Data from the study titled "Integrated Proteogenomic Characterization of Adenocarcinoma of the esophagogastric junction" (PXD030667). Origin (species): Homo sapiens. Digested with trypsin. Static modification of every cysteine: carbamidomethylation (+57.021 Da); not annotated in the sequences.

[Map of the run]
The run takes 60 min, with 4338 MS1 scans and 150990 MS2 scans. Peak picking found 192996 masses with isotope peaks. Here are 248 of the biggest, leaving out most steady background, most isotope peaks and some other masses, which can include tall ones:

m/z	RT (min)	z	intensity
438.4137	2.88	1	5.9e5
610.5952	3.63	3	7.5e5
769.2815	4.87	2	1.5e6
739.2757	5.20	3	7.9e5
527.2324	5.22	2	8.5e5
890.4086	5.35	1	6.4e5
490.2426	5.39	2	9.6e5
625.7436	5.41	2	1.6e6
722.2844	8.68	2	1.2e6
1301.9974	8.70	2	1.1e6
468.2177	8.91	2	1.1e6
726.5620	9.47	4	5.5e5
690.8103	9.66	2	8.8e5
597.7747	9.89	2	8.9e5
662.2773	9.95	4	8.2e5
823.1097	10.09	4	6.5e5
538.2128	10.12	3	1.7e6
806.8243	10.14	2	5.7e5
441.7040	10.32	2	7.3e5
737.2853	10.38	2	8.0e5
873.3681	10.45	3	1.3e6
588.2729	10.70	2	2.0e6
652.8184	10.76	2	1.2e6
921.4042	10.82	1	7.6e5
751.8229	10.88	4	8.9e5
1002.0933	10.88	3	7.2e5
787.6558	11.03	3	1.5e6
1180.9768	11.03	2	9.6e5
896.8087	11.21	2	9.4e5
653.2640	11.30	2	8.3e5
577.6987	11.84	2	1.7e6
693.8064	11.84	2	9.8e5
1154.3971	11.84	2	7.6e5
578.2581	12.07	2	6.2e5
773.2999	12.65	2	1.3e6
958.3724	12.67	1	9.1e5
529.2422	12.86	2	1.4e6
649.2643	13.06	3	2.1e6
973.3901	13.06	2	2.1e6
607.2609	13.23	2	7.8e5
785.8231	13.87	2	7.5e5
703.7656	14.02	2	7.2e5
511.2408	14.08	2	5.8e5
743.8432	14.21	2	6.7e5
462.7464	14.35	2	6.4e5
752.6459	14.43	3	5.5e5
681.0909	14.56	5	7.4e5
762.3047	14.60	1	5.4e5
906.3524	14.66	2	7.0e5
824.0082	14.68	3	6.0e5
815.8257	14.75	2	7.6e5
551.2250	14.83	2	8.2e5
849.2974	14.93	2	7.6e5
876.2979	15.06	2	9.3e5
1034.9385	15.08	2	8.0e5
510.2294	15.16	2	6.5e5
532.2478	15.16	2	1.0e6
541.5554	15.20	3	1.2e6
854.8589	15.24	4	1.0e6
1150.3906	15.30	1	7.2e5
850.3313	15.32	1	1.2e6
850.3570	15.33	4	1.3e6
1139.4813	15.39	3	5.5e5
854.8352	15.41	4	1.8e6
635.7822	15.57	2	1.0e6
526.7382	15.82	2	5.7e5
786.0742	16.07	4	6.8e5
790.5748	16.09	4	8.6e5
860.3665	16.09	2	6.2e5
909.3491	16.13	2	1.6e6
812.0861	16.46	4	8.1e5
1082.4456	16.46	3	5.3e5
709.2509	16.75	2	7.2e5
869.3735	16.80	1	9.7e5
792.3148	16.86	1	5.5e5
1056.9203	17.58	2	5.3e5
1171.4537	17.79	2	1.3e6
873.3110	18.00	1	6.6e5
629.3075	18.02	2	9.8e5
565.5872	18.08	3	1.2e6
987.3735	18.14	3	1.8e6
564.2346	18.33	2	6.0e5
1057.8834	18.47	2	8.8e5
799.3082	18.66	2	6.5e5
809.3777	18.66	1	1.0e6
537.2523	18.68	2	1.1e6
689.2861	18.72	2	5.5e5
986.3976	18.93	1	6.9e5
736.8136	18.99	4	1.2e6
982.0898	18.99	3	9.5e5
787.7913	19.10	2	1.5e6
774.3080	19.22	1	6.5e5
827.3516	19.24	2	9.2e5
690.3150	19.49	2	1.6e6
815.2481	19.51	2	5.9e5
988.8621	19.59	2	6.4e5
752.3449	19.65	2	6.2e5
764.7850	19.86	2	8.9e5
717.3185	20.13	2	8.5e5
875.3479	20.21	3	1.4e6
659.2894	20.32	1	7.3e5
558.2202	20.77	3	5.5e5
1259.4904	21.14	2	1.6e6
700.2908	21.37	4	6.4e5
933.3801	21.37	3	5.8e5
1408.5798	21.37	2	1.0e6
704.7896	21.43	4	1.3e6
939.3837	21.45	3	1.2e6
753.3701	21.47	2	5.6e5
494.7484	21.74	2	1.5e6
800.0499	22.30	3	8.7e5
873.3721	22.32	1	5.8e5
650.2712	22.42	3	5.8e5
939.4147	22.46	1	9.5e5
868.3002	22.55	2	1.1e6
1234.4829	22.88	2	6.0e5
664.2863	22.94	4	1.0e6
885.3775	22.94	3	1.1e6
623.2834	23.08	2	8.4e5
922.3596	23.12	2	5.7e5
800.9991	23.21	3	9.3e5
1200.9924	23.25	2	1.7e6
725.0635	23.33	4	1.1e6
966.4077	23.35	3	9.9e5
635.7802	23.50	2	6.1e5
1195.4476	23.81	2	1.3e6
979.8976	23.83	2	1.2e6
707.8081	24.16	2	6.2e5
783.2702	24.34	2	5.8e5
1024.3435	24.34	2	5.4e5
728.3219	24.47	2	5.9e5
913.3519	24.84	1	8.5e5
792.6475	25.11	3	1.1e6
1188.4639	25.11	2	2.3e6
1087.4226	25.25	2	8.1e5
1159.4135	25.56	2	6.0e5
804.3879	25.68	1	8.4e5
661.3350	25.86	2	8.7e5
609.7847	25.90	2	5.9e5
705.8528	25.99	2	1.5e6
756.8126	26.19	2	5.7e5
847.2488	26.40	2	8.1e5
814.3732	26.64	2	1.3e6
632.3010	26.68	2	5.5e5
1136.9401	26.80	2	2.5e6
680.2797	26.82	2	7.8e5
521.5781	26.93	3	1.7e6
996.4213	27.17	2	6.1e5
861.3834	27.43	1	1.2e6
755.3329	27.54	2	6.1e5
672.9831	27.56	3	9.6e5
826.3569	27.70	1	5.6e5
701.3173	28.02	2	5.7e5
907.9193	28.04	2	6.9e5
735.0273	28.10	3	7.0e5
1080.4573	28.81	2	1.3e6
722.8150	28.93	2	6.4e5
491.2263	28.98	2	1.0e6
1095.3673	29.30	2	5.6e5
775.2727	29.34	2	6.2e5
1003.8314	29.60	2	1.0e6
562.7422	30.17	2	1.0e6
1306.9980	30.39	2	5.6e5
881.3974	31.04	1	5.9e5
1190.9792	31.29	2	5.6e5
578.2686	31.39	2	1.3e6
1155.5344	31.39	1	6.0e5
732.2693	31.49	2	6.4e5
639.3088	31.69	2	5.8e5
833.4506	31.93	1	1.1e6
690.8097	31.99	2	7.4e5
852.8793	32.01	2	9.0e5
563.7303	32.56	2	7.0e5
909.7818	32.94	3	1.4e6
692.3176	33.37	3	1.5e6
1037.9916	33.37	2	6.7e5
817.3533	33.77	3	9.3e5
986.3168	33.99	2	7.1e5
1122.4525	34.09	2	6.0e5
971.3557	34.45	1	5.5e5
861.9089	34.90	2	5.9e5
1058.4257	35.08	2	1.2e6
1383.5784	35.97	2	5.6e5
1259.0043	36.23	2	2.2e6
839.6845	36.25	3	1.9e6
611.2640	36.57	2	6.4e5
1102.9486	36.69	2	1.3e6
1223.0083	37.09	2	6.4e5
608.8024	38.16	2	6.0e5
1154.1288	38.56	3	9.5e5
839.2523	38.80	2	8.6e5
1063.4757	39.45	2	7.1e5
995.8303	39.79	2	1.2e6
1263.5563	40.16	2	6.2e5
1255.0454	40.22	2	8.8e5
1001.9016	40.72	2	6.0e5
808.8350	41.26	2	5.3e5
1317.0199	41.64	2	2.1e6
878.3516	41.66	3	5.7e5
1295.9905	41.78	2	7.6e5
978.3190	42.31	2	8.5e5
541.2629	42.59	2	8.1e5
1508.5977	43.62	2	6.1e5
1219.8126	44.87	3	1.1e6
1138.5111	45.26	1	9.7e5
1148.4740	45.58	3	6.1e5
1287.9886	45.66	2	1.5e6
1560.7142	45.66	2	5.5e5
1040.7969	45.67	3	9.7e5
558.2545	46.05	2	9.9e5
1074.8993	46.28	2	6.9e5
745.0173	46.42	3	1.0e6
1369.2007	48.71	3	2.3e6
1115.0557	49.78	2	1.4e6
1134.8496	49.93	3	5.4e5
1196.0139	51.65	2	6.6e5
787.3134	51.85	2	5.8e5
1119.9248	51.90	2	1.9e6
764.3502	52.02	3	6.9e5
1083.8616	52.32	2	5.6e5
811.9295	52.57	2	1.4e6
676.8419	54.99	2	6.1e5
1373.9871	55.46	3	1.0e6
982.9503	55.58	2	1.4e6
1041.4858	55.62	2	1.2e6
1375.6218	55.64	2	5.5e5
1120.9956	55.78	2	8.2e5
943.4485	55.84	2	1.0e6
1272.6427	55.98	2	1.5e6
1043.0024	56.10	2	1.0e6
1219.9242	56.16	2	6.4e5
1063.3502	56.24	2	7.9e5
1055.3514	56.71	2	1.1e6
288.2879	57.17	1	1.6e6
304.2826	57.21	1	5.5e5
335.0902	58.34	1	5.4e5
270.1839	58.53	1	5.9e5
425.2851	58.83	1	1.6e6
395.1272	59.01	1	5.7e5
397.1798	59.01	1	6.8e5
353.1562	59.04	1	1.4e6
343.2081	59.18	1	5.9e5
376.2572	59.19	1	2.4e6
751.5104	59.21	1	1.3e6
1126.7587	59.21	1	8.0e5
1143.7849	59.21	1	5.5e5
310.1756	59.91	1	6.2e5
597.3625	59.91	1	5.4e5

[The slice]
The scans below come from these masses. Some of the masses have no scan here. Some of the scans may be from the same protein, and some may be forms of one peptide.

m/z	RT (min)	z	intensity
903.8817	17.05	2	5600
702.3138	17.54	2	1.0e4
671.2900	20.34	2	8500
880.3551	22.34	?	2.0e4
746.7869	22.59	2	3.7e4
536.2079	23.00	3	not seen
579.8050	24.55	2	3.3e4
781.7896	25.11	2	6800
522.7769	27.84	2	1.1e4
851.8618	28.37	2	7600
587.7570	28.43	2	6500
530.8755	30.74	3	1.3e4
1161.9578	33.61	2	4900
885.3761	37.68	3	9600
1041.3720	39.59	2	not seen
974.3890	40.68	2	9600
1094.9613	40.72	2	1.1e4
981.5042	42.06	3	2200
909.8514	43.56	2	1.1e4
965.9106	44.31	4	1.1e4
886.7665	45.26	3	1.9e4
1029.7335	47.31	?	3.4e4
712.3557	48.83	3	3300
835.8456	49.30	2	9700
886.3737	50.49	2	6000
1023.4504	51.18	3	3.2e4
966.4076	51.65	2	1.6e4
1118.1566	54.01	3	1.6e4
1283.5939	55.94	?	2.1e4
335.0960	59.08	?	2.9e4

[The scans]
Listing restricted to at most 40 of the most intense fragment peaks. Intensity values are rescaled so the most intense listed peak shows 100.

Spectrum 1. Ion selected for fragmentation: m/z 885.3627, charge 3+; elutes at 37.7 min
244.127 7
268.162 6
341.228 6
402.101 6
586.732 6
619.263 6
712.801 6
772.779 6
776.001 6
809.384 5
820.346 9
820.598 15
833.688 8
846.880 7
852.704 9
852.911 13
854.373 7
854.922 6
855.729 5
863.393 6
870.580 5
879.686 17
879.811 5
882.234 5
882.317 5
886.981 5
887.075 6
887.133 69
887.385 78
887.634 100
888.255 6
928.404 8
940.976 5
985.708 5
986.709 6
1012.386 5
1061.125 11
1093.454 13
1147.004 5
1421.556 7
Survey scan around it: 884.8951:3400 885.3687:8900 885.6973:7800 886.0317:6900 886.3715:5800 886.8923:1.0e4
Peptide call: CGDSHPES(+79.97)PVGFGHMSTTGCVLNK
Estimated probability: 0.40
Other candidates: CGDS(+79.97)HPESPVGFGHMSTTGCVLNK (0.20); something else (0.40)
Assigned peaks, assuming the first:
y2-NH3: 244.127
b4-H2O: 402.101
b14 2+: 772.779
precursor-H3PO4 3+: 852.704
y16 2+: 852.911
precursor-NH3 3+: 879.686

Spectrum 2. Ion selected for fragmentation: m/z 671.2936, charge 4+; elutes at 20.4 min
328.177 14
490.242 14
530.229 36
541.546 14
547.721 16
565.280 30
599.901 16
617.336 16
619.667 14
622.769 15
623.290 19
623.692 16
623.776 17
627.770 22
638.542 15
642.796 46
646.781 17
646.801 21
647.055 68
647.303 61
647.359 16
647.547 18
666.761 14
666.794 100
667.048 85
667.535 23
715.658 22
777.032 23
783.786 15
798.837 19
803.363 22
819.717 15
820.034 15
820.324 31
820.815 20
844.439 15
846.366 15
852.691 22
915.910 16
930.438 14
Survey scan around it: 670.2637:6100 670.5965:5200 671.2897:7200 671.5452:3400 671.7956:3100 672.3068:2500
Peptide call: KES(+79.97)LDSISHSSGSEDIEVHHSGHK
Estimated probability: 0.20
Other candidates: KESLDS(+79.97)ISHSSGSEDIEVHHSGHK (0.20); KESLDSIS(+79.97)HSSGSEDIEVHHSGHK (0.15); something else (0.45)
Assigned peaks, assuming the first:
b9-H3PO4 2+: 490.242
b9-H2O 2+: 530.229
y5: 565.280
precursor-H3PO4 4+: 646.801
precursor-H2O 4+: 666.794
precursor-NH3 4+: 667.048
y20 3+: 715.658
y15 2+: 803.363
b15 2+: 820.324
y8: 930.438

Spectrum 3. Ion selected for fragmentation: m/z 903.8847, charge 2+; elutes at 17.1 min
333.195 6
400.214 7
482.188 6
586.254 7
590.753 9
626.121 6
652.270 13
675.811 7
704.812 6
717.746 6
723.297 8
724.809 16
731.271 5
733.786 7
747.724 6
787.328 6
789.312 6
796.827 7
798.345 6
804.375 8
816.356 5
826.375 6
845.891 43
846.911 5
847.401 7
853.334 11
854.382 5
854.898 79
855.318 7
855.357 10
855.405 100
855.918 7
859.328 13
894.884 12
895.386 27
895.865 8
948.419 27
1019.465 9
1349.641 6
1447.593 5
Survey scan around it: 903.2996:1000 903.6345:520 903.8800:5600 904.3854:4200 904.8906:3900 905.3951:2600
Peptide call: SQGSPEDSAPQAS(+79.97)PGPSK
Estimated probability: 0.55
Other candidates: SQGSPEDSAPQASPGPS(+79.97)K (0.35)
Assigned peaks, assuming the first:
b6: 586.254
y6: 652.270
y7: 723.297
y16-H2O 2+: 787.328
precursor-H3PO4 2+: 854.898
precursor-H3PO4 2+ iso1: 855.405
b9: 859.328
precursor-H2O 2+: 894.884
y9: 948.419
y10: 1019.465
y14-H3PO4: 1349.641
y14: 1447.593

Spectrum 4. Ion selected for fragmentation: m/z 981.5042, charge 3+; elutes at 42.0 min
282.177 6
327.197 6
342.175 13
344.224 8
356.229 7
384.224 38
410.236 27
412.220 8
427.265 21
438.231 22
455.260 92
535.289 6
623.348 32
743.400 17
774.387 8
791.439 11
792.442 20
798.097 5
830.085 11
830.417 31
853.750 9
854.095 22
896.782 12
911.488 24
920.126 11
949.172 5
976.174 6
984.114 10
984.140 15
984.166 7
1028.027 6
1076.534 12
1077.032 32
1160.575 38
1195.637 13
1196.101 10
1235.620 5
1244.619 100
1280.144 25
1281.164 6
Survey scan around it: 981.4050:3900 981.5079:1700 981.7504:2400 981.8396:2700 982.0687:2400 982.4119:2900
Peptide call: ALAQAPAPAPGPAQGPLPMKS(+79.97)PAPGNVAASK
Estimated probability: 0.90
Assigned peaks:
internal-GNVA: 342.175
a4: 356.229
b4: 384.224
a5: 427.265
b5-NH3: 438.231
b5: 455.260
b6-NH3: 535.289
b7: 623.348
y8: 743.400
y15 2+: 774.387
b9: 791.439
y10: 911.488
y29 3+: 920.126
y22 2+: 1076.534
y24 2+: 1160.575
y26-H3PO4 2+: 1195.637
y25 2+: 1196.101
y26-H2O 2+: 1235.620
y26 2+: 1244.619
y27 2+: 1280.144

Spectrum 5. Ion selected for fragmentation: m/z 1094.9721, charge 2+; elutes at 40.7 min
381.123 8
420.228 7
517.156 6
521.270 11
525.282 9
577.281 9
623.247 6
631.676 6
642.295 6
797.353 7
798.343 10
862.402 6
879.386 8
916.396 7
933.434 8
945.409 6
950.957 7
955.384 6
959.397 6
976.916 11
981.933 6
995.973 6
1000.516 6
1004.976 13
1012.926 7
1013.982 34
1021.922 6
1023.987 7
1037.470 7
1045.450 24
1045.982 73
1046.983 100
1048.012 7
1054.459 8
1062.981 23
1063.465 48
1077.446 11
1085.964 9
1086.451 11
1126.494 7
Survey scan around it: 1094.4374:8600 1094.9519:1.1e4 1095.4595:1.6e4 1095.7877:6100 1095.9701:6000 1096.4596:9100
Peptide call: RGS(+79.97)LEENLFHEM(+15.99)ETCLK
Estimated probability: 0.99
Assigned peaks:
b3: 381.123
y3: 420.228
y4: 521.270
b5-H3PO4: 525.282
b5: 623.247
y6: 797.353
y7-CH4SO: 862.402
b15-H3PO4 2+: 916.396
b16-H2O 2+: 1012.926
b16 2+: 1021.922
y8-H2O: 1045.450
precursor-H3PO4 2+: 1045.982
precursor-CH4SO 2+: 1062.981
y8: 1063.465
precursor-H2O 2+: 1085.964
precursor-NH3 2+: 1086.451
b9: 1126.494

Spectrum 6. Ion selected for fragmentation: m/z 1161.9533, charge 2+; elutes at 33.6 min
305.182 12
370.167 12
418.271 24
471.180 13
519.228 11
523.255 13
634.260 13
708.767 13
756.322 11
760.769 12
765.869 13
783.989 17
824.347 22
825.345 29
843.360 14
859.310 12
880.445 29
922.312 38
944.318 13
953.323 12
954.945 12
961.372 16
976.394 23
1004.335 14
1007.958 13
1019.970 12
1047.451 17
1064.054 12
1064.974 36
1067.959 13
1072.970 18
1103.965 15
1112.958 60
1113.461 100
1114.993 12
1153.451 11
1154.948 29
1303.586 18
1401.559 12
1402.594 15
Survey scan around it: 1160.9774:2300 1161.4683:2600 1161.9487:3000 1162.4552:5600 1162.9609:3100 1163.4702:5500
Peptide call: DGEAPERS(+79.97)PPCS(+79.97)PSYDLTGK
Estimated probability: 0.85
Other candidates: something else (0.15)
Assigned peaks:
y3: 305.182
y4: 418.271
b8-H3PO4: 824.347
y8: 880.445
b16-H2O 2+: 944.318
b16 2+: 953.323
y9: 1047.451
precursor-H3PO4 2+: 1112.958
precursor-H3PO4 2+ iso1: 1113.461
precursor-NH3 2+: 1153.451
y12-H3PO4: 1303.586
y12: 1401.559

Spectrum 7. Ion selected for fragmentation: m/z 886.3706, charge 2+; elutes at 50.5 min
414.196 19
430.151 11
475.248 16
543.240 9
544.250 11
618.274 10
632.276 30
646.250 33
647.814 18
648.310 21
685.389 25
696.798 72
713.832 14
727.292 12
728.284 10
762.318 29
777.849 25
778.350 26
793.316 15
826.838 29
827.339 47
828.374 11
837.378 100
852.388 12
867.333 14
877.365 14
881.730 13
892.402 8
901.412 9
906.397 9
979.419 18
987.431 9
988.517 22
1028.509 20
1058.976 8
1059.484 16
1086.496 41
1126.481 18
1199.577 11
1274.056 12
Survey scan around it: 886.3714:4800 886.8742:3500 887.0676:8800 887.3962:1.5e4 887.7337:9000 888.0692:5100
Peptide call: RGS(+79.97)LEENLFHEMET
Estimated probability: 0.99
Assigned peaks:
b10 2+: 632.276
y5: 646.250
b11-H3PO4 2+: 647.814
b11-H3PO4 2+ iso1: 648.310
b11 2+: 696.798
b12 2+: 762.318
b13-H3PO4 2+: 777.849
b13-H3PO4 2+ iso1: 778.350
y6: 793.316
b13 2+: 826.838
b13 2+ iso1: 827.339
precursor-H3PO4 2+: 837.378
precursor-H2O 2+: 877.365
y7: 906.397
b8: 979.419
b9-H3PO4: 1028.509
b9: 1126.481

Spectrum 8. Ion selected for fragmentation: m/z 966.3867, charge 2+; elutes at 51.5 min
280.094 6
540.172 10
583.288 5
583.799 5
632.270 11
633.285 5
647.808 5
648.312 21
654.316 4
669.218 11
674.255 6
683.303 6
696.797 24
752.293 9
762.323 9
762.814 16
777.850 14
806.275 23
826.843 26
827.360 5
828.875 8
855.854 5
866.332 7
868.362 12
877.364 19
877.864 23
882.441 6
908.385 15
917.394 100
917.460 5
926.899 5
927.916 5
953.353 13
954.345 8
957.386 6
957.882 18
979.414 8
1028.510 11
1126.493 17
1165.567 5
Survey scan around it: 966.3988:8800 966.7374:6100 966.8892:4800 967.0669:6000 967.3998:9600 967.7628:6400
Compared with scan 7, the neutral mass is about 160.03 Da heavier. The peaks in common include that scan's b8, b9, b10 2+, b11 2+, b12 2+ and b13 2+. Moved by the same mass: scan 7's y5 to 806.275 (y6 here), y6 to 953.353 (y7 here).
Peptide call: RGS(+79.97)LEENLFHEMETC
Estimated probability: 0.99
Assigned peaks:
y2: 280.094
y4: 540.172
b10-H3PO4 2+: 583.288
b10 2+: 632.270
b11-H3PO4 2+: 647.808
b6-H3PO4: 654.316
y5: 669.218
b11 2+: 696.797
b6: 752.293
b12 2+: 762.323
b13-H3PO4 2+: 777.850
y6: 806.275
b13 2+: 826.843
b7: 866.332
b14-H2O 2+: 868.362
b14 2+: 877.364
b14 2+ iso1: 877.864
precursor-H3PO4 2+: 917.394
y7: 953.353
precursor-H2O 2+: 957.386
precursor-NH3 2+: 957.882
b8: 979.414
b9-H3PO4: 1028.510
b9: 1126.493
b10-H3PO4: 1165.567

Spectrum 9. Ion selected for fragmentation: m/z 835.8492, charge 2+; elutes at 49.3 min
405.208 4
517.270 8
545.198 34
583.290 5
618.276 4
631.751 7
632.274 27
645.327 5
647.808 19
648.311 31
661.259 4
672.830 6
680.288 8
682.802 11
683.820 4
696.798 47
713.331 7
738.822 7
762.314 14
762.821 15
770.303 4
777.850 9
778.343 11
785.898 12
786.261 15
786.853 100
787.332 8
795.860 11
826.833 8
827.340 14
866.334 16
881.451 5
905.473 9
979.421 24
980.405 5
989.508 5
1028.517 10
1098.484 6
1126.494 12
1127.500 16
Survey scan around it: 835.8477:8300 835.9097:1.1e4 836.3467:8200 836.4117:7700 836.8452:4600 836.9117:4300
Against scan 7, the neutral mass is about 101.04 Da lighter. Recurring here: that scan's b8, b9, b10 2+, b11 2+ and b12 2+. Moved by the same mass: scan 7's y5 to 545.198 (y4 here).
Peptide call: RGS(+79.97)LEENLFHEME
Estimated probability: 0.99
Assigned peaks:
y4: 545.198
b10-H3PO4 2+: 583.290
b10 2+: 632.274
b11-H3PO4 2+: 647.808
y11-H3PO4 2+: 680.288
b11 2+: 696.798
b12-H3PO4 2+: 713.331
b12 2+: 762.314
b12 2+ iso1: 762.821
precursor-H3PO4 2+: 786.853
y6-H2O: 787.332
precursor-H2O 2+: 826.833
precursor-H2O 2+ iso1: 827.340
b7: 866.334
b8-H3PO4: 881.451
b8: 979.421
b9-H3PO4: 1028.517
a9: 1098.484
b9: 1126.494
b9 iso1: 1127.500

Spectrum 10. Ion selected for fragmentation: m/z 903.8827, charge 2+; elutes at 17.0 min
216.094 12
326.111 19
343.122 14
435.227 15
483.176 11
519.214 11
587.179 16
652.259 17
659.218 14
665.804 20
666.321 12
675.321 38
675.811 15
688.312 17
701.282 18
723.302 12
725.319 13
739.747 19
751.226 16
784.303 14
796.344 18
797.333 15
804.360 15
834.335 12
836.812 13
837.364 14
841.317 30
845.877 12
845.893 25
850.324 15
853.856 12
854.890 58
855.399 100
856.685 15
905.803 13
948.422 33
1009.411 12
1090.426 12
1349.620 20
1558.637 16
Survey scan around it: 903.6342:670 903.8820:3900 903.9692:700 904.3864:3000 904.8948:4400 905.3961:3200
Peptide call: SQGSPEDSAPQASPGPS(+79.97)K
Estimated probability: 0.55
Other candidates: SQGSPEDSAPQAS(+79.97)PGPSK (0.35)
Assigned peaks, assuming the first:
b2: 216.094
b4-NH3: 343.122
y6: 652.259
y14-H3PO4 2+: 675.321
b7: 701.282
y7: 723.302
y16 2+: 796.344
y8-NH3: 834.335
b9-H2O: 841.317
precursor-H3PO4 2+: 854.890
precursor-H3PO4 2+ iso1: 855.399
y9: 948.422
y14-H3PO4: 1349.620

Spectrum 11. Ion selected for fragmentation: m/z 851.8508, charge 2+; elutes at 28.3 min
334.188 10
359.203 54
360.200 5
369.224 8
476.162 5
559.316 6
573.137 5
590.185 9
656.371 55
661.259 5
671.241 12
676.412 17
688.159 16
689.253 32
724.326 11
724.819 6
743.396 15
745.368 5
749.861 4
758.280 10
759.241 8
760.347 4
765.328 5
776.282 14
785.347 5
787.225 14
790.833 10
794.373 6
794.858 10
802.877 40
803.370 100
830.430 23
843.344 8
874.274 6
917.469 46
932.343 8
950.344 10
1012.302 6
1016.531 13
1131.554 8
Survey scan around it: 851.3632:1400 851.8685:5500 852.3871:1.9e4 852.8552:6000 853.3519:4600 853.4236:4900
Peptide call: not identified

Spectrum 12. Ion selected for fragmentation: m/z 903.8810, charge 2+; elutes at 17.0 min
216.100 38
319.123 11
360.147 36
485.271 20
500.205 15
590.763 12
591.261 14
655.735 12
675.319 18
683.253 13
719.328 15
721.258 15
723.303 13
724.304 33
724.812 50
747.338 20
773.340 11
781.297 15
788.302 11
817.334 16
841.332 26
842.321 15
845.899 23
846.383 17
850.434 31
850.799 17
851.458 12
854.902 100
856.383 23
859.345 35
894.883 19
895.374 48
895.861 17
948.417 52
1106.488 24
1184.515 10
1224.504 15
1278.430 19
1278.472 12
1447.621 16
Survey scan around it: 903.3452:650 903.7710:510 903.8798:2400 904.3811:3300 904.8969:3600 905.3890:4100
Peptide call: SQGSPEDSAPQAS(+79.97)PGPSK
Estimated probability: 0.90
Assigned peaks:
b2: 216.100
b4: 360.147
y5: 485.271
y14-H3PO4 2+: 675.319
b7-H2O: 683.253
y7: 723.303
y14 2+: 724.304
y14 2+ iso1: 724.812
y16-H3PO4 2+: 747.338
b8: 788.302
b9-H2O: 841.332
b9-NH3: 842.321
y9-H3PO4: 850.434
precursor-H3PO4 2+: 854.902
b9: 859.345
precursor-H2O 2+: 894.883
precursor-NH3 2+: 895.374
y9: 948.417
y11: 1106.488
b13-H3PO4: 1224.504
y14: 1447.621

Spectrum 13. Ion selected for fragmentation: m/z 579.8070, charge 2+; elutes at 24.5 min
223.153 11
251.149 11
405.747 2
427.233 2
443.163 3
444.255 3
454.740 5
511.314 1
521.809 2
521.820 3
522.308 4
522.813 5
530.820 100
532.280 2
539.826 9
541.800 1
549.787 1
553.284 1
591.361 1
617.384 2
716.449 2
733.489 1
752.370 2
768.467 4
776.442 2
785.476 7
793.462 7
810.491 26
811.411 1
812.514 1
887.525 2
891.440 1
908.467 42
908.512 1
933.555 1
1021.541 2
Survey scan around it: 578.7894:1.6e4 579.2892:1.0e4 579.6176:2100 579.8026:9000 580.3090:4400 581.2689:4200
Peptide call: HLPLRVS(+79.97)TR
Estimated probability: 0.85
Other candidates: HLPLRVST(+79.97)R (0.15)
Assigned peaks, assuming the first:
a2: 223.153
b2: 251.149
y7-H3PO4 2+: 405.747
y3: 443.163
y4-H3PO4: 444.255
y7 2+: 454.740
precursor-H3PO4 2+: 530.820
b5: 617.384
b6: 716.449
b7-H3PO4: 785.476
y7-H3PO4: 810.491
y6: 811.411
y7-NH3: 891.440
y7: 908.467
y8: 1021.541

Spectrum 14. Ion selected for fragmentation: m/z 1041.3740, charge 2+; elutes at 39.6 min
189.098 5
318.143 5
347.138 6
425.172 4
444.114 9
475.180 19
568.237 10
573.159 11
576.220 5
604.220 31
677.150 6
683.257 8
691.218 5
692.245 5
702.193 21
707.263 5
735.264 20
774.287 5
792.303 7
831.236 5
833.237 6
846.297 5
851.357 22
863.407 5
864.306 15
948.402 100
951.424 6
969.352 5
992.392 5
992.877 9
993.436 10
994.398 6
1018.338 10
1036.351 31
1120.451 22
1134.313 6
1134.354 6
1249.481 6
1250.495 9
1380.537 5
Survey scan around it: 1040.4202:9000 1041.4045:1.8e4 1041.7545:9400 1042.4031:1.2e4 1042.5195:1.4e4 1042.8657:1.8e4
Peptide call: S(+79.97)FEEEMEGDPPADYDDR
Estimated probability: 0.99
Assigned peaks:
b3: 444.114
b4-H3PO4: 475.180
y4: 568.237
b4: 573.159
b5-H3PO4: 604.220
y5: 683.257
b5: 702.193
b6-H3PO4: 735.264
b6: 833.237
y7: 851.357
b7-H3PO4: 864.306
y8: 948.402
precursor-H3PO4 2+: 992.392
b9-H3PO4: 1036.351
y10: 1120.451
b9: 1134.313
y11: 1249.481
y12: 1380.537

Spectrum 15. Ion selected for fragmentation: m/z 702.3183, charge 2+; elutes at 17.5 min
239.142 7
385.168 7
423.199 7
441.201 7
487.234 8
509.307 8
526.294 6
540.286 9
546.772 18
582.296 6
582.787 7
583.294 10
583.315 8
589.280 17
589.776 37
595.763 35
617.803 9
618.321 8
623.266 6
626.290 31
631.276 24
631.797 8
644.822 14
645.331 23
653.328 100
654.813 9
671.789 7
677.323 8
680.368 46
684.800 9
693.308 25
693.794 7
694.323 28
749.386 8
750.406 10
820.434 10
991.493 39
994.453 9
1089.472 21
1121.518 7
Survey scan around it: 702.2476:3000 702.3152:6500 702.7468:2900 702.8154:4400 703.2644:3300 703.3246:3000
Peptide call: AAATGNAS(+79.97)PGKLEH
Estimated probability: 0.99
Assigned peaks:
y4: 526.294
y11-H3PO4 2+: 546.772
y12-H3PO4 2+: 582.296
y5: 583.315
y11 2+: 595.763
y13-H3PO4 2+: 617.803
b8-H3PO4: 626.290
y12 2+: 631.276
precursor-H3PO4 2+: 653.328
y6: 680.368
precursor-H2O 2+: 693.308
precursor-NH3 2+: 693.794
y7-H3PO4: 749.386
y8-H3PO4: 820.434
y10-H3PO4: 991.493
y10: 1089.472

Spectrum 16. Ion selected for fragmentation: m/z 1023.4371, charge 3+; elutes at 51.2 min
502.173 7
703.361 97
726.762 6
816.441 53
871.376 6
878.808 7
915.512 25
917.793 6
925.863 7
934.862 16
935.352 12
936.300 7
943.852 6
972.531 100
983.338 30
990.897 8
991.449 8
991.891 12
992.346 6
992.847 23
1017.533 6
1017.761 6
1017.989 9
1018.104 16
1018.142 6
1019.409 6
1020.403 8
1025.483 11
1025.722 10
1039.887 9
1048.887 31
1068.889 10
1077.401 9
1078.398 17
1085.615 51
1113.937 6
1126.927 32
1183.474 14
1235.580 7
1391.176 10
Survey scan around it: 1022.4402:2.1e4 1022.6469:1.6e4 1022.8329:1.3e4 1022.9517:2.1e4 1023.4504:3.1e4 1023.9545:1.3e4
Peptide call: TSDDT(+79.97)PNHGCEDASDTSLLGVLPASEATK
Estimated probability: 0.25
Other candidates: TSDDTPNHGCEDAS(+79.97)DTSLLGVLPASEATK (0.10); TS(+79.97)DDTPNHGCEDASDTSLLGVLPASEATK (0.10); T(+79.97)SDDTPNHGCEDASDTSLLGVLPASEATK (0.05); something else (0.50)
Assigned peaks, assuming the first:
b5-H3PO4: 502.173
y7: 703.361
y8: 816.441
y9: 915.512
y10: 972.531
b18-H2O 2+: 983.338
b18 2+: 992.346
precursor-NH3 3+: 1017.761
precursor-NH3 3+ iso1: 1018.104
b19-H2O 2+: 1039.887
b19 2+: 1048.887
b20-NH3 2+: 1068.889
b20 2+: 1077.401
y11: 1085.615
b21 2+: 1126.927
b22 2+: 1183.474

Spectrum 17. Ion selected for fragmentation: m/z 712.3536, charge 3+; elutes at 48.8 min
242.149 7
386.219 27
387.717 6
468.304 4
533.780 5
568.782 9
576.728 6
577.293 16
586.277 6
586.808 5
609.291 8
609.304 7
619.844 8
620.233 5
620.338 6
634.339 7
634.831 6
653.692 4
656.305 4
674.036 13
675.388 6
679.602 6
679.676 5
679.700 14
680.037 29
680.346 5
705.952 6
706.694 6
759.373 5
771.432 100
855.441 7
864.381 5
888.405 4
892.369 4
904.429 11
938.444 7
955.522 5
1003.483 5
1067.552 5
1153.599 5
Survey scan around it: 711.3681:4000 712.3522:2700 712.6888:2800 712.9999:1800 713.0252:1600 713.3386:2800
Peptide call: SLKPGALSNSES(+79.97)IPTIDGLR
Estimated probability: 0.20
Other candidates: S(+79.97)LKPGALSNSESIPTIDGLR (0.15); SLKPGALS(+79.97)NSESIPTIDGLR (0.15); SLKPGALSNS(+79.97)ESIPTIDGLR (0.10); something else (0.40)
Assigned peaks, assuming the first:
b5 2+: 242.149
y7 2+: 386.219
b11-H2O 2+: 533.780
b12-H3PO4 2+: 577.293
precursor-H3PO4 3+: 679.700
precursor-H3PO4 3+ iso1: 680.037
precursor-NH3 3+: 706.694
y7: 771.432
b10: 955.522
b11-NH3: 1067.552
b12-H3PO4: 1153.599

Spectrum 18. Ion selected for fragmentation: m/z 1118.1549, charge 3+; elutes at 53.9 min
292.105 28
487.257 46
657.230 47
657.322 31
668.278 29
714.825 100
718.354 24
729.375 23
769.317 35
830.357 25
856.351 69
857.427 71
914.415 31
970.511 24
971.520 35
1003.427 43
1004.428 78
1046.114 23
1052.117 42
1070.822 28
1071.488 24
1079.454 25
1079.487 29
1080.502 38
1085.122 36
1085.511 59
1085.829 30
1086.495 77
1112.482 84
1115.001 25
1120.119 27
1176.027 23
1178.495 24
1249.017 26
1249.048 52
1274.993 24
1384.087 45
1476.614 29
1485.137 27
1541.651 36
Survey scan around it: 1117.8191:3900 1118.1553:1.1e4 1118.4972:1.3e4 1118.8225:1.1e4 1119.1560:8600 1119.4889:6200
Peptide call: TVAISDAAQLPHDY(+79.97)CTTPGGTLFSTT(+79.97)PGGTR
Estimated probability: 0.40
Other candidates: TVAISDAAQLPHDYCTT(+79.97)PGGTLFSTT(+79.97)PGGTR (0.25); TVAISDAAQLPHDYCT(+79.97)TPGGTLFSTT(+79.97)PGGTR (0.10); something else (0.25)
Assigned peaks, assuming the first:
y5: 487.257
y6: 668.278
y14 2+: 714.825
b8: 729.375
y7: 769.317
y8: 856.351
b9: 857.427
b10: 970.511
y9: 1003.427
precursor-NH3 3+: 1112.482
b23 2+: 1249.048

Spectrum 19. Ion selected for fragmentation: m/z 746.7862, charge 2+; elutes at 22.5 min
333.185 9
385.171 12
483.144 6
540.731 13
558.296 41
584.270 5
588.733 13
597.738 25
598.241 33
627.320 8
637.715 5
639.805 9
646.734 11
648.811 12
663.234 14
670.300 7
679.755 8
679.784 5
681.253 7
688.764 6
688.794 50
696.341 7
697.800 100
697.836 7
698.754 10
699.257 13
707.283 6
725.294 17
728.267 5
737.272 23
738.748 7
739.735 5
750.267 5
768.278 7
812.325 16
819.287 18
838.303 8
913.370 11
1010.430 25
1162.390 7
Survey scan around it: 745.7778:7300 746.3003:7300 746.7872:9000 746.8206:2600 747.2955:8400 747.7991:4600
Peptide call: SLDS(+79.97)PTSS(+79.97)PGAGTR
Estimated probability: 0.98
Assigned peaks:
y3: 333.185
b4-H3PO4: 385.171
b4: 483.144
y6: 558.296
y12-H3PO4 2+: 597.738
y12-H3PO4 2+ iso1: 598.241
y7-H3PO4: 627.320
y12-H2O 2+: 637.715
y12 2+: 646.734
b6-H2O: 663.234
b7-H3PO4: 670.300
b6: 681.253
precursor-H3PO4 2+: 697.800
y7-H2O: 707.283
y7: 725.294
b7-H2O: 750.267
b7: 768.278
y8: 812.325
y9: 913.370
y10: 1010.430

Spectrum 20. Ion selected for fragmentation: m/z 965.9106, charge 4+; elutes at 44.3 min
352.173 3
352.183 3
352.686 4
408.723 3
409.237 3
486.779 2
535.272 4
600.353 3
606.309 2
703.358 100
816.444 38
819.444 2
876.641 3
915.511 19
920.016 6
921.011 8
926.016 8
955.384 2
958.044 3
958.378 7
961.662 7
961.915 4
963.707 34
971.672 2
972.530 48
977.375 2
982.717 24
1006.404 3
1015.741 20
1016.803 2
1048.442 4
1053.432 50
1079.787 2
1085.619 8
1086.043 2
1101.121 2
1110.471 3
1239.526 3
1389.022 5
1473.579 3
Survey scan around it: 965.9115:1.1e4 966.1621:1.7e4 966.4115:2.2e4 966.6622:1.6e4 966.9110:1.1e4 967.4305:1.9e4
Peptide call: EDPHGTRTSDDT(+79.97)PNHGCEDASDTSLLGVLPASEATK
Estimated probability: 0.15
Other candidates: EDPHGTRTSDDTPNHGCEDASDTS(+79.97)LLGVLPASEATK (0.10); EDPHGTRTSDDTPNHGCEDAS(+79.97)DTSLLGVLPASEATK (0.10); EDPHGTRTS(+79.97)DDTPNHGCEDASDTSLLGVLPASEATK (0.10); something else (0.55)
Assigned peaks, assuming the first:
y7 2+: 352.183
y8 2+: 408.723
y5: 535.272
y6: 606.309
y7: 703.358
y8: 816.444
y9: 915.511
b25 3+: 926.016
precursor-NH3 4+: 961.662
precursor-NH3 4+ iso1: 961.915
b26 3+: 963.707
y10: 972.530
b27 3+: 982.717
b28 3+: 1015.741
b29 3+: 1053.432
y11: 1085.619
b27 2+: 1473.579

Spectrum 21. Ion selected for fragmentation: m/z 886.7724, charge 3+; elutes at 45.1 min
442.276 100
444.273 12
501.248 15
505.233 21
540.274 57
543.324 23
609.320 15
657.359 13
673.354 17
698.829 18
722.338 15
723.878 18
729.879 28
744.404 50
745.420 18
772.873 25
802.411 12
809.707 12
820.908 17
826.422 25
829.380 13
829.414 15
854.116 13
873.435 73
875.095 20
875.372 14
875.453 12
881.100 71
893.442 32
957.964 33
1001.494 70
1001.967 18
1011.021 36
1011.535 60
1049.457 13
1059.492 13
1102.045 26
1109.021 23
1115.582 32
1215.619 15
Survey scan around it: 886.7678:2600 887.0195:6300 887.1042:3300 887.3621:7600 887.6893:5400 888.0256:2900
Peptide call: ANSALT(+79.97)PPKPESGLTLQESNTPGLR
Estimated probability: 0.55
Other candidates: ANS(+79.97)ALTPPKPESGLTLQESNTPGLR (0.35)
Assigned peaks, assuming the first:
y4: 442.276
y9 2+: 501.248
b6-H3PO4: 540.274
y5: 543.324
y6: 657.359
b14-H3PO4 2+: 673.354
b14 2+: 722.338
b15-H3PO4 2+: 723.878
y7: 744.404
b15 2+: 772.873
b16-NH3 2+: 820.908
b16 2+: 829.414
precursor-H3PO4 3+: 854.116
y8: 873.435
precursor-NH3 3+: 881.100
b17 2+: 893.442
b18 2+: 957.964
y9: 1001.494
y19 2+: 1011.021
b21 2+: 1109.021
y11: 1215.619

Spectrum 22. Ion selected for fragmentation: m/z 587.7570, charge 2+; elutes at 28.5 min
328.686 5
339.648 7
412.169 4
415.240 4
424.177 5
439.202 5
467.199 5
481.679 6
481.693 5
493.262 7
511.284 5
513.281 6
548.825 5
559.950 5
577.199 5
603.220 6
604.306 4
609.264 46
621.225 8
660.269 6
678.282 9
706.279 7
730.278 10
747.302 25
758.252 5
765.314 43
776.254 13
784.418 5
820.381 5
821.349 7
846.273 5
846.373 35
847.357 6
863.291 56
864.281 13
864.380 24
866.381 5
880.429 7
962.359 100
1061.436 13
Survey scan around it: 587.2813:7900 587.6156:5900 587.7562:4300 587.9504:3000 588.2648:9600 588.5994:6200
Peptide call: LVVSS(+79.97)PTS(+79.97)PK
Estimated probability: 0.90
Other candidates: LVVSS(+79.97)PT(+79.97)SPK (0.05)
Assigned peaks, assuming the first:
y6-H3PO4 2+: 339.648
y8 2+: 481.679
y5-H3PO4: 511.284
y5: 609.264
y6-H3PO4: 678.282
y6-H2O: 758.252
y7-H3PO4: 765.314
y6: 776.254
y7-NH3: 846.273
y7: 863.291
y8-H3PO4: 864.380
y8: 962.359
y9: 1061.436

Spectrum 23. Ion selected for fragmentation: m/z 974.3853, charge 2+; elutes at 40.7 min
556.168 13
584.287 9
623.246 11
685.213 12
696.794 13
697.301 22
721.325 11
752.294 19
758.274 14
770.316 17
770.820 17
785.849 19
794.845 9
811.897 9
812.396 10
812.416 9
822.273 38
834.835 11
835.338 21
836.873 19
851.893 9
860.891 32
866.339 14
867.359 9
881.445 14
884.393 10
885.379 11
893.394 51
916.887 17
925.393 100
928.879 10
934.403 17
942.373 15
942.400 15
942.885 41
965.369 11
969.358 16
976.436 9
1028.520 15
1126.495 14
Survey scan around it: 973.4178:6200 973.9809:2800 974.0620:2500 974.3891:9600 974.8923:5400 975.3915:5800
Against scan 8, the neutral mass is about 16.00 Da heavier. Shared peaks include that scan's b6, b7, b9 and b11 2+. Moved by the same mass, divided by the ion's charge: scan 8's b12 2+ to 770.316, b13 2+ to 834.835, b14 2+ to 885.379, y4 to 556.168, y5 to 685.213.
Peptide call: RGS(+79.97)LEENLFHEM(+15.99)ETC
Estimated probability: 0.99
Assigned peaks:
y4: 556.168
b5: 623.246
y5: 685.213
b11 2+: 696.794
b12-H3PO4 2+: 721.325
b6: 752.294
y6-CH4SO: 758.274
b12 2+: 770.316
b12 2+ iso1: 770.820
b13-H3PO4 2+: 785.849
y6: 822.273
b13 2+: 834.835
b13 2+ iso1: 835.338
b7: 866.339
b8-H3PO4: 881.445
b14 2+: 885.379
precursor-H3PO4 2+: 925.393
precursor-H2O 2+: 965.369
y7: 969.358
b9-H3PO4: 1028.520
b9: 1126.495

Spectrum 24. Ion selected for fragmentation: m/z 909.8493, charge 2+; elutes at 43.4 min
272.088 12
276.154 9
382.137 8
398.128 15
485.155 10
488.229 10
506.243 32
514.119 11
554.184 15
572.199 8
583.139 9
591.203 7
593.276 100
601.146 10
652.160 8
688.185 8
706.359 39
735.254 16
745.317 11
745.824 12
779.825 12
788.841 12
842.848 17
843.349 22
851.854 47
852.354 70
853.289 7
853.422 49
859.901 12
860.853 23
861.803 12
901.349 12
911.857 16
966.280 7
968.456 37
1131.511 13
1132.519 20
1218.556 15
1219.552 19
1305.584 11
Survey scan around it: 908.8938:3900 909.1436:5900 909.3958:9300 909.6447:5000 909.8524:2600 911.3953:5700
Peptide call: SGSS(+79.97)DSSYDFLSTEEK
Estimated probability: 0.80
Other candidates: SGS(+79.97)SDSSYDFLSTEEK (0.15)
Assigned peaks, assuming the first:
y2: 276.154
y4-H2O: 488.229
y4: 506.243
b5: 514.119
b6-H2O: 583.139
y5: 593.276
b6: 601.146
b7: 688.185
y6: 706.359
y13-H3PO4 2+: 745.317
y13-H3PO4 2+ iso1: 745.824
y14-H3PO4 2+: 788.841
y7: 853.422
precursor-H3PO4 2+: 860.853
precursor-NH3 2+: 901.349
b9: 966.280
y8: 968.456
y9: 1131.511
y10: 1218.556
y10 iso1: 1219.552
y11: 1305.584

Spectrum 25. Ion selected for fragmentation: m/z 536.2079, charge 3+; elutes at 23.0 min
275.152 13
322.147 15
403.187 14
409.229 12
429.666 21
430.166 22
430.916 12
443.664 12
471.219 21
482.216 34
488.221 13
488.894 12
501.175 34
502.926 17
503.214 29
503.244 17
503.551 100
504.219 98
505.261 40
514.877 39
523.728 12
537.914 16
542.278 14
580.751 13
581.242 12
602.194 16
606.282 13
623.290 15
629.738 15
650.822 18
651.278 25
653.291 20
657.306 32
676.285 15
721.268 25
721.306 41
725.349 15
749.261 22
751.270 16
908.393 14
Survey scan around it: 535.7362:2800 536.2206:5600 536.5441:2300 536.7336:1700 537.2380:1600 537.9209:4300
Peptide call: RYS(+79.97)DFHDFHM(+15.99)R
Estimated probability: 0.75
Other candidates: RY(+79.97)SDFHDFHM(+15.99)R (0.10)
Assigned peaks, assuming the first:
b6 2+: 443.664
y7-CH4SO 2+: 471.219
b7 2+: 501.175
y7 2+: 503.214
precursor-H3PO4 3+: 503.551
b4-H3PO4: 504.219
precursor-CH4SO 3+: 514.877
y4-CH4SO: 542.278
b4: 602.194
y4: 606.282
b5-H3PO4: 651.278
y5-CH4SO: 657.306
a5: 721.268
y5: 721.306
b5: 749.261

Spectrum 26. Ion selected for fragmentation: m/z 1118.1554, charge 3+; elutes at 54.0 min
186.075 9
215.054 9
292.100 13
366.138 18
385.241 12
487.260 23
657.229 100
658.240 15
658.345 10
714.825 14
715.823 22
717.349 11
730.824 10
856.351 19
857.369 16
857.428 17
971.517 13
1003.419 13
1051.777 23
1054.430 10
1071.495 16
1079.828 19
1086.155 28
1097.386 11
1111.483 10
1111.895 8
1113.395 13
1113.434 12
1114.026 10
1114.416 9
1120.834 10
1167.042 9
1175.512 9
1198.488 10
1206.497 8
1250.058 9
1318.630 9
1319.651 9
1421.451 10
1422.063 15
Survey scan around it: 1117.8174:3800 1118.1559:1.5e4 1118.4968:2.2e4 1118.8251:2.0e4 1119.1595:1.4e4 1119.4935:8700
Peptide call: TVAISDAAQLPHDYCTT(+79.97)PGGTLFSTT(+79.97)PGGTR
Estimated probability: 0.40
Other candidates: TVAISDAAQLPHDYCT(+79.97)TPGGTLFSTT(+79.97)PGGTR (0.10); TVAISDAAQLPHDYCTT(+79.97)PGGTLFS(+79.97)TTPGGTR (0.10); TVAISDAAQLPHDY(+79.97)CTTPGGTLFSTT(+79.97)PGGTR (0.05); something else (0.35)
Assigned peaks, assuming the first:
b4: 385.241
y5: 487.260
y14 2+: 714.825
y8: 856.351
b9: 857.428
y9: 1003.419
b22 2+: 1175.512
b13: 1319.651

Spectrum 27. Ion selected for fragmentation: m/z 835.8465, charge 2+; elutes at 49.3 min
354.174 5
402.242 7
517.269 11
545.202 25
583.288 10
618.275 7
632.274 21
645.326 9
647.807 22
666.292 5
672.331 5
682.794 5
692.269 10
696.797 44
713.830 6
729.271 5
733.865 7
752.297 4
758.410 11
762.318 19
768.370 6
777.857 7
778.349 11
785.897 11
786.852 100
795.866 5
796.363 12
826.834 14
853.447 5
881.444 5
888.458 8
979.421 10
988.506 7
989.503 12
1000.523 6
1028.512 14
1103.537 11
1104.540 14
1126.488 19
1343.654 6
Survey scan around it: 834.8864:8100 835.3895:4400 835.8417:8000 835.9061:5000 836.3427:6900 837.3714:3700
Same precursor as scan 9 and at about the same time. Recurring here: scan 9's b8, b9, b10 2+, b11 2+, b12 2+ and y4.
Peptide call: RGS(+79.97)LEENLFHEME
Estimated probability: 0.99
Assigned peaks:
y4: 545.202
b10-H3PO4 2+: 583.288
b10 2+: 632.274
b11-H3PO4 2+: 647.807
y5: 692.269
b11 2+: 696.797
b6: 752.297
b12 2+: 762.318
precursor-H3PO4 2+: 786.852
precursor-H2O 2+: 826.834
b8-H3PO4: 881.444
b8: 979.421
b9-H3PO4: 1028.512
b9: 1126.488

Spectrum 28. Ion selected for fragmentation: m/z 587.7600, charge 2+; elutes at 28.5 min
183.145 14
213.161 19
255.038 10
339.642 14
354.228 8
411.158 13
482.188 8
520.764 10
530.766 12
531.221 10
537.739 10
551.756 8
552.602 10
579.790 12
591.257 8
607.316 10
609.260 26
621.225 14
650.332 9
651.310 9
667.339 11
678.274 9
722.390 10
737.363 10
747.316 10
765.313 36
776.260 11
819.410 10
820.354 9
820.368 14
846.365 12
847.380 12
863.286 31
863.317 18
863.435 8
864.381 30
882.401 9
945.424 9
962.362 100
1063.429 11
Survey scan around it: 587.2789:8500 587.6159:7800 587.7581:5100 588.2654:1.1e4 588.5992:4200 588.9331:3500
The same precursor as scan 22 and at about the same time. Shared peaks include scan 22's y5, y6, y7 and y8.
Peptide call: LVVSS(+79.97)PTS(+79.97)PK
Estimated probability: 0.95
Assigned peaks:
b2: 213.161
internal-SS(+79.97): 255.038
y6-H3PO4 2+: 339.642
y3: 411.158
y9 2+: 531.221
y5-H2O: 591.257
y5: 609.260
y6-H3PO4: 678.274
y7-H3PO4: 765.313
y6: 776.260
y7: 863.286
y8-H3PO4: 864.381
y8: 962.362

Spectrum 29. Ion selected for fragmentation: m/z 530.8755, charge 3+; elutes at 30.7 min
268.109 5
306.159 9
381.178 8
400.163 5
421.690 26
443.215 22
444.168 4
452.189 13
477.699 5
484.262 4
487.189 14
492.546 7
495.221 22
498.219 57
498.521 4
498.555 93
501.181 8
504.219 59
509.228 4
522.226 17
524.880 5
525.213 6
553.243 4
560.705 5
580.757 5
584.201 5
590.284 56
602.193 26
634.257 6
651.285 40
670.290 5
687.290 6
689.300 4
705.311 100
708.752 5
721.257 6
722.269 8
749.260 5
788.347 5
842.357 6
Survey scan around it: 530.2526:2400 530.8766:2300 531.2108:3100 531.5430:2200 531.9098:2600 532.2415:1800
Peptide call: RYS(+79.97)DFHDFHMR
Estimated probability: 0.99
Assigned peaks:
y2: 306.159
y6 2+: 421.690
y3: 443.215
b7-H3PO4 2+: 452.189
y7 2+: 495.221
precursor-H3PO4 3+: 498.219
precursor-H3PO4 3+ iso1: 498.555
b7 2+: 501.181
b4-H3PO4: 504.219
precursor-H2O 3+: 524.880
precursor-H2O 3+ iso1: 525.213
y4: 590.284
b4: 602.193
b5-H3PO4: 651.285
y5: 705.311
b10 2+: 708.752
b5: 749.260
b6-H3PO4: 788.347
y6: 842.357

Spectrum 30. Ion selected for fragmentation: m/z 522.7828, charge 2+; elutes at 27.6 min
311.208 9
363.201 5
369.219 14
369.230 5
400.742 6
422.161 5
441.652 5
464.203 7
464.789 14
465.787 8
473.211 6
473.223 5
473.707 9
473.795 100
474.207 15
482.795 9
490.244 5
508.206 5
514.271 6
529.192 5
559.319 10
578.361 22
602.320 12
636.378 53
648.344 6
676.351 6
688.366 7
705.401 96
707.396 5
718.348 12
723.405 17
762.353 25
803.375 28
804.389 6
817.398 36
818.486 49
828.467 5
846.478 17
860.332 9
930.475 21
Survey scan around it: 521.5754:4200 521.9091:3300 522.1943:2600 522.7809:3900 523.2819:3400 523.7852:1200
Peptide call: KLS(+79.97)GPLPPR
Estimated probability: 0.99
Assigned peaks:
b3-H3PO4: 311.208
y3: 369.219
precursor-H3PO4 2+: 473.795
precursor-NH3 2+: 514.271
b6-H3PO4: 578.361
y6: 636.378
a6: 648.344
b6: 676.351
y7-H3PO4: 705.401
y7: 803.375
y8-H3PO4: 818.486

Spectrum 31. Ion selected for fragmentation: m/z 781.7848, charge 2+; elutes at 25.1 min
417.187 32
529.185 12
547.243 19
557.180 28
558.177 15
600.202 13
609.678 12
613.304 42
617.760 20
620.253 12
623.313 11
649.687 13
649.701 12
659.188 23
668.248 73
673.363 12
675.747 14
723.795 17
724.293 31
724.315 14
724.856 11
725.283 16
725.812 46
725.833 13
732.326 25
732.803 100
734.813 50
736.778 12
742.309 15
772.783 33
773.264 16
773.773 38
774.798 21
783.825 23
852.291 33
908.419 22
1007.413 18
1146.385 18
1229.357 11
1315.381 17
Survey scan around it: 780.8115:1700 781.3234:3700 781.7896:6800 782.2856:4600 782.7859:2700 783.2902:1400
Peptide call: CGDSHPES(+79.97)PVGFGH
Estimated probability: 0.50
Other candidates: something else (0.50)
Assigned peaks:
y4: 417.187
b5: 557.180
y6: 613.304
b12 2+: 675.747
precursor-H3PO4 2+: 732.803
precursor-H2O 2+: 772.783
precursor-NH3 2+: 773.264
b8-H3PO4: 852.291
y9-H3PO4: 908.419
b10: 1146.385

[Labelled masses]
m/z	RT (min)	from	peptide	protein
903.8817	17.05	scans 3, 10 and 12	SQGSPEDSAPQAS(+79.97)PGPSK	GMIP
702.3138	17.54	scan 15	AAATGNAS(+79.97)PGKLEH	KDM1B
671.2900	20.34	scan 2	KES(+79.97)LDSISHSSGSEDIEVHHSGHK (only a guess)	PLEKHM1, if the peptide is right
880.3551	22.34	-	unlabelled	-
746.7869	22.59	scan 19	SLDS(+79.97)PTSS(+79.97)PGAGTR	GMIP
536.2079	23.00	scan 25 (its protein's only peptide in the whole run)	RYS(+79.97)DFHDFHM(+15.99)R (site uncertain)	SNX13 (rests on one peptide)
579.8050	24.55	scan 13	HLPLRVS(+79.97)TR (site uncertain)	CD163L1
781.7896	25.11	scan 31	CGDSHPES(+79.97)PVGFGH (only a guess)	CEPT1, if the peptide is right
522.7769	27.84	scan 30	KLS(+79.97)GPLPPR	GMIP
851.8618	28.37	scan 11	unlabelled	-
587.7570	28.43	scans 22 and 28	LVVSS(+79.97)PTS(+79.97)PK	PLEKHM1
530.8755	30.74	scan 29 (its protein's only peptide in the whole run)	RYS(+79.97)DFHDFHMR	SNX13 (rests on one peptide)
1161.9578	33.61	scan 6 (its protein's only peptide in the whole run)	DGEAPERS(+79.97)PPCS(+79.97)PSYDLTGK	RAB37 (rests on one peptide)
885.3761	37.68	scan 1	CGDSHPES(+79.97)PVGFGHMSTTGCVLNK (only a guess)	CEPT1, if the peptide is right
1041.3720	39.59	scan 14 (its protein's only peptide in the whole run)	S(+79.97)FEEEMEGDPPADYDDR	EXTL3 (rests on one peptide)
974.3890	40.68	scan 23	RGS(+79.97)LEENLFHEM(+15.99)ETC	CD163L1
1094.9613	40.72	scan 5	RGS(+79.97)LEENLFHEM(+15.99)ETCLK	CD163L1
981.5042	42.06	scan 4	ALAQAPAPAPGPAQGPLPMKS(+79.97)PAPGNVAASK	SARG
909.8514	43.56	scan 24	SGSS(+79.97)DSSYDFLSTEEK (site uncertain)	SARG
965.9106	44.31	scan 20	EDPHGTRTSDDT(+79.97)PNHGCEDASDTSLLGVLPASEATK (only a guess)	CD163L1, if the peptide is right
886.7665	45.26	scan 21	ANSALT(+79.97)PPKPESGLTLQESNTPGLR (site uncertain)	SARG
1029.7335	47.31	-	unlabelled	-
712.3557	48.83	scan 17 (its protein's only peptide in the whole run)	SLKPGALSNSES(+79.97)IPTIDGLR (only a guess)	STAMBP, if the peptide is right (rests on one peptide)
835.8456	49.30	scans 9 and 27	RGS(+79.97)LEENLFHEME	CD163L1
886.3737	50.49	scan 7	RGS(+79.97)LEENLFHEMET	CD163L1
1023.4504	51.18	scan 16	TSDDT(+79.97)PNHGCEDASDTSLLGVLPASEATK (only a guess)	CD163L1, if the peptide is right
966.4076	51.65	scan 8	RGS(+79.97)LEENLFHEMETC	CD163L1
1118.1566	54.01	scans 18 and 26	TVAISDAAQLPHDYCTT(+79.97)PGGTLFSTT(+79.97)PGGTR (only a guess)	EIF4EBP2, if the peptide is right
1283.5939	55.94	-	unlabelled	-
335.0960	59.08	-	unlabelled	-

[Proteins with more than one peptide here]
- Scans 3, 10, 12, 19 and 30: 3 peptides of GEM-interacting protein (GMIP, Q9P107). These scans cover residues 231-248, 383-391 and 434-447 of its 970 residues.
- Scans 4, 21 and 24: 3 peptides of Specifically androgen-regulated gene protein (SARG, Q9BW04). These scans cover residues 33-48, 409-439 and 451-475 of its 601 residues.
- Scans 5, 7, 8, 9, 13, 23 and 27: 5 peptides of Scavenger receptor cysteine-rich type 1 protein M160 (CD163L1, Q9NR16). These scans cover residues 1390-1398 and 1400-1416 of its 1453 residues. Scans 16 and 20 may belong here too.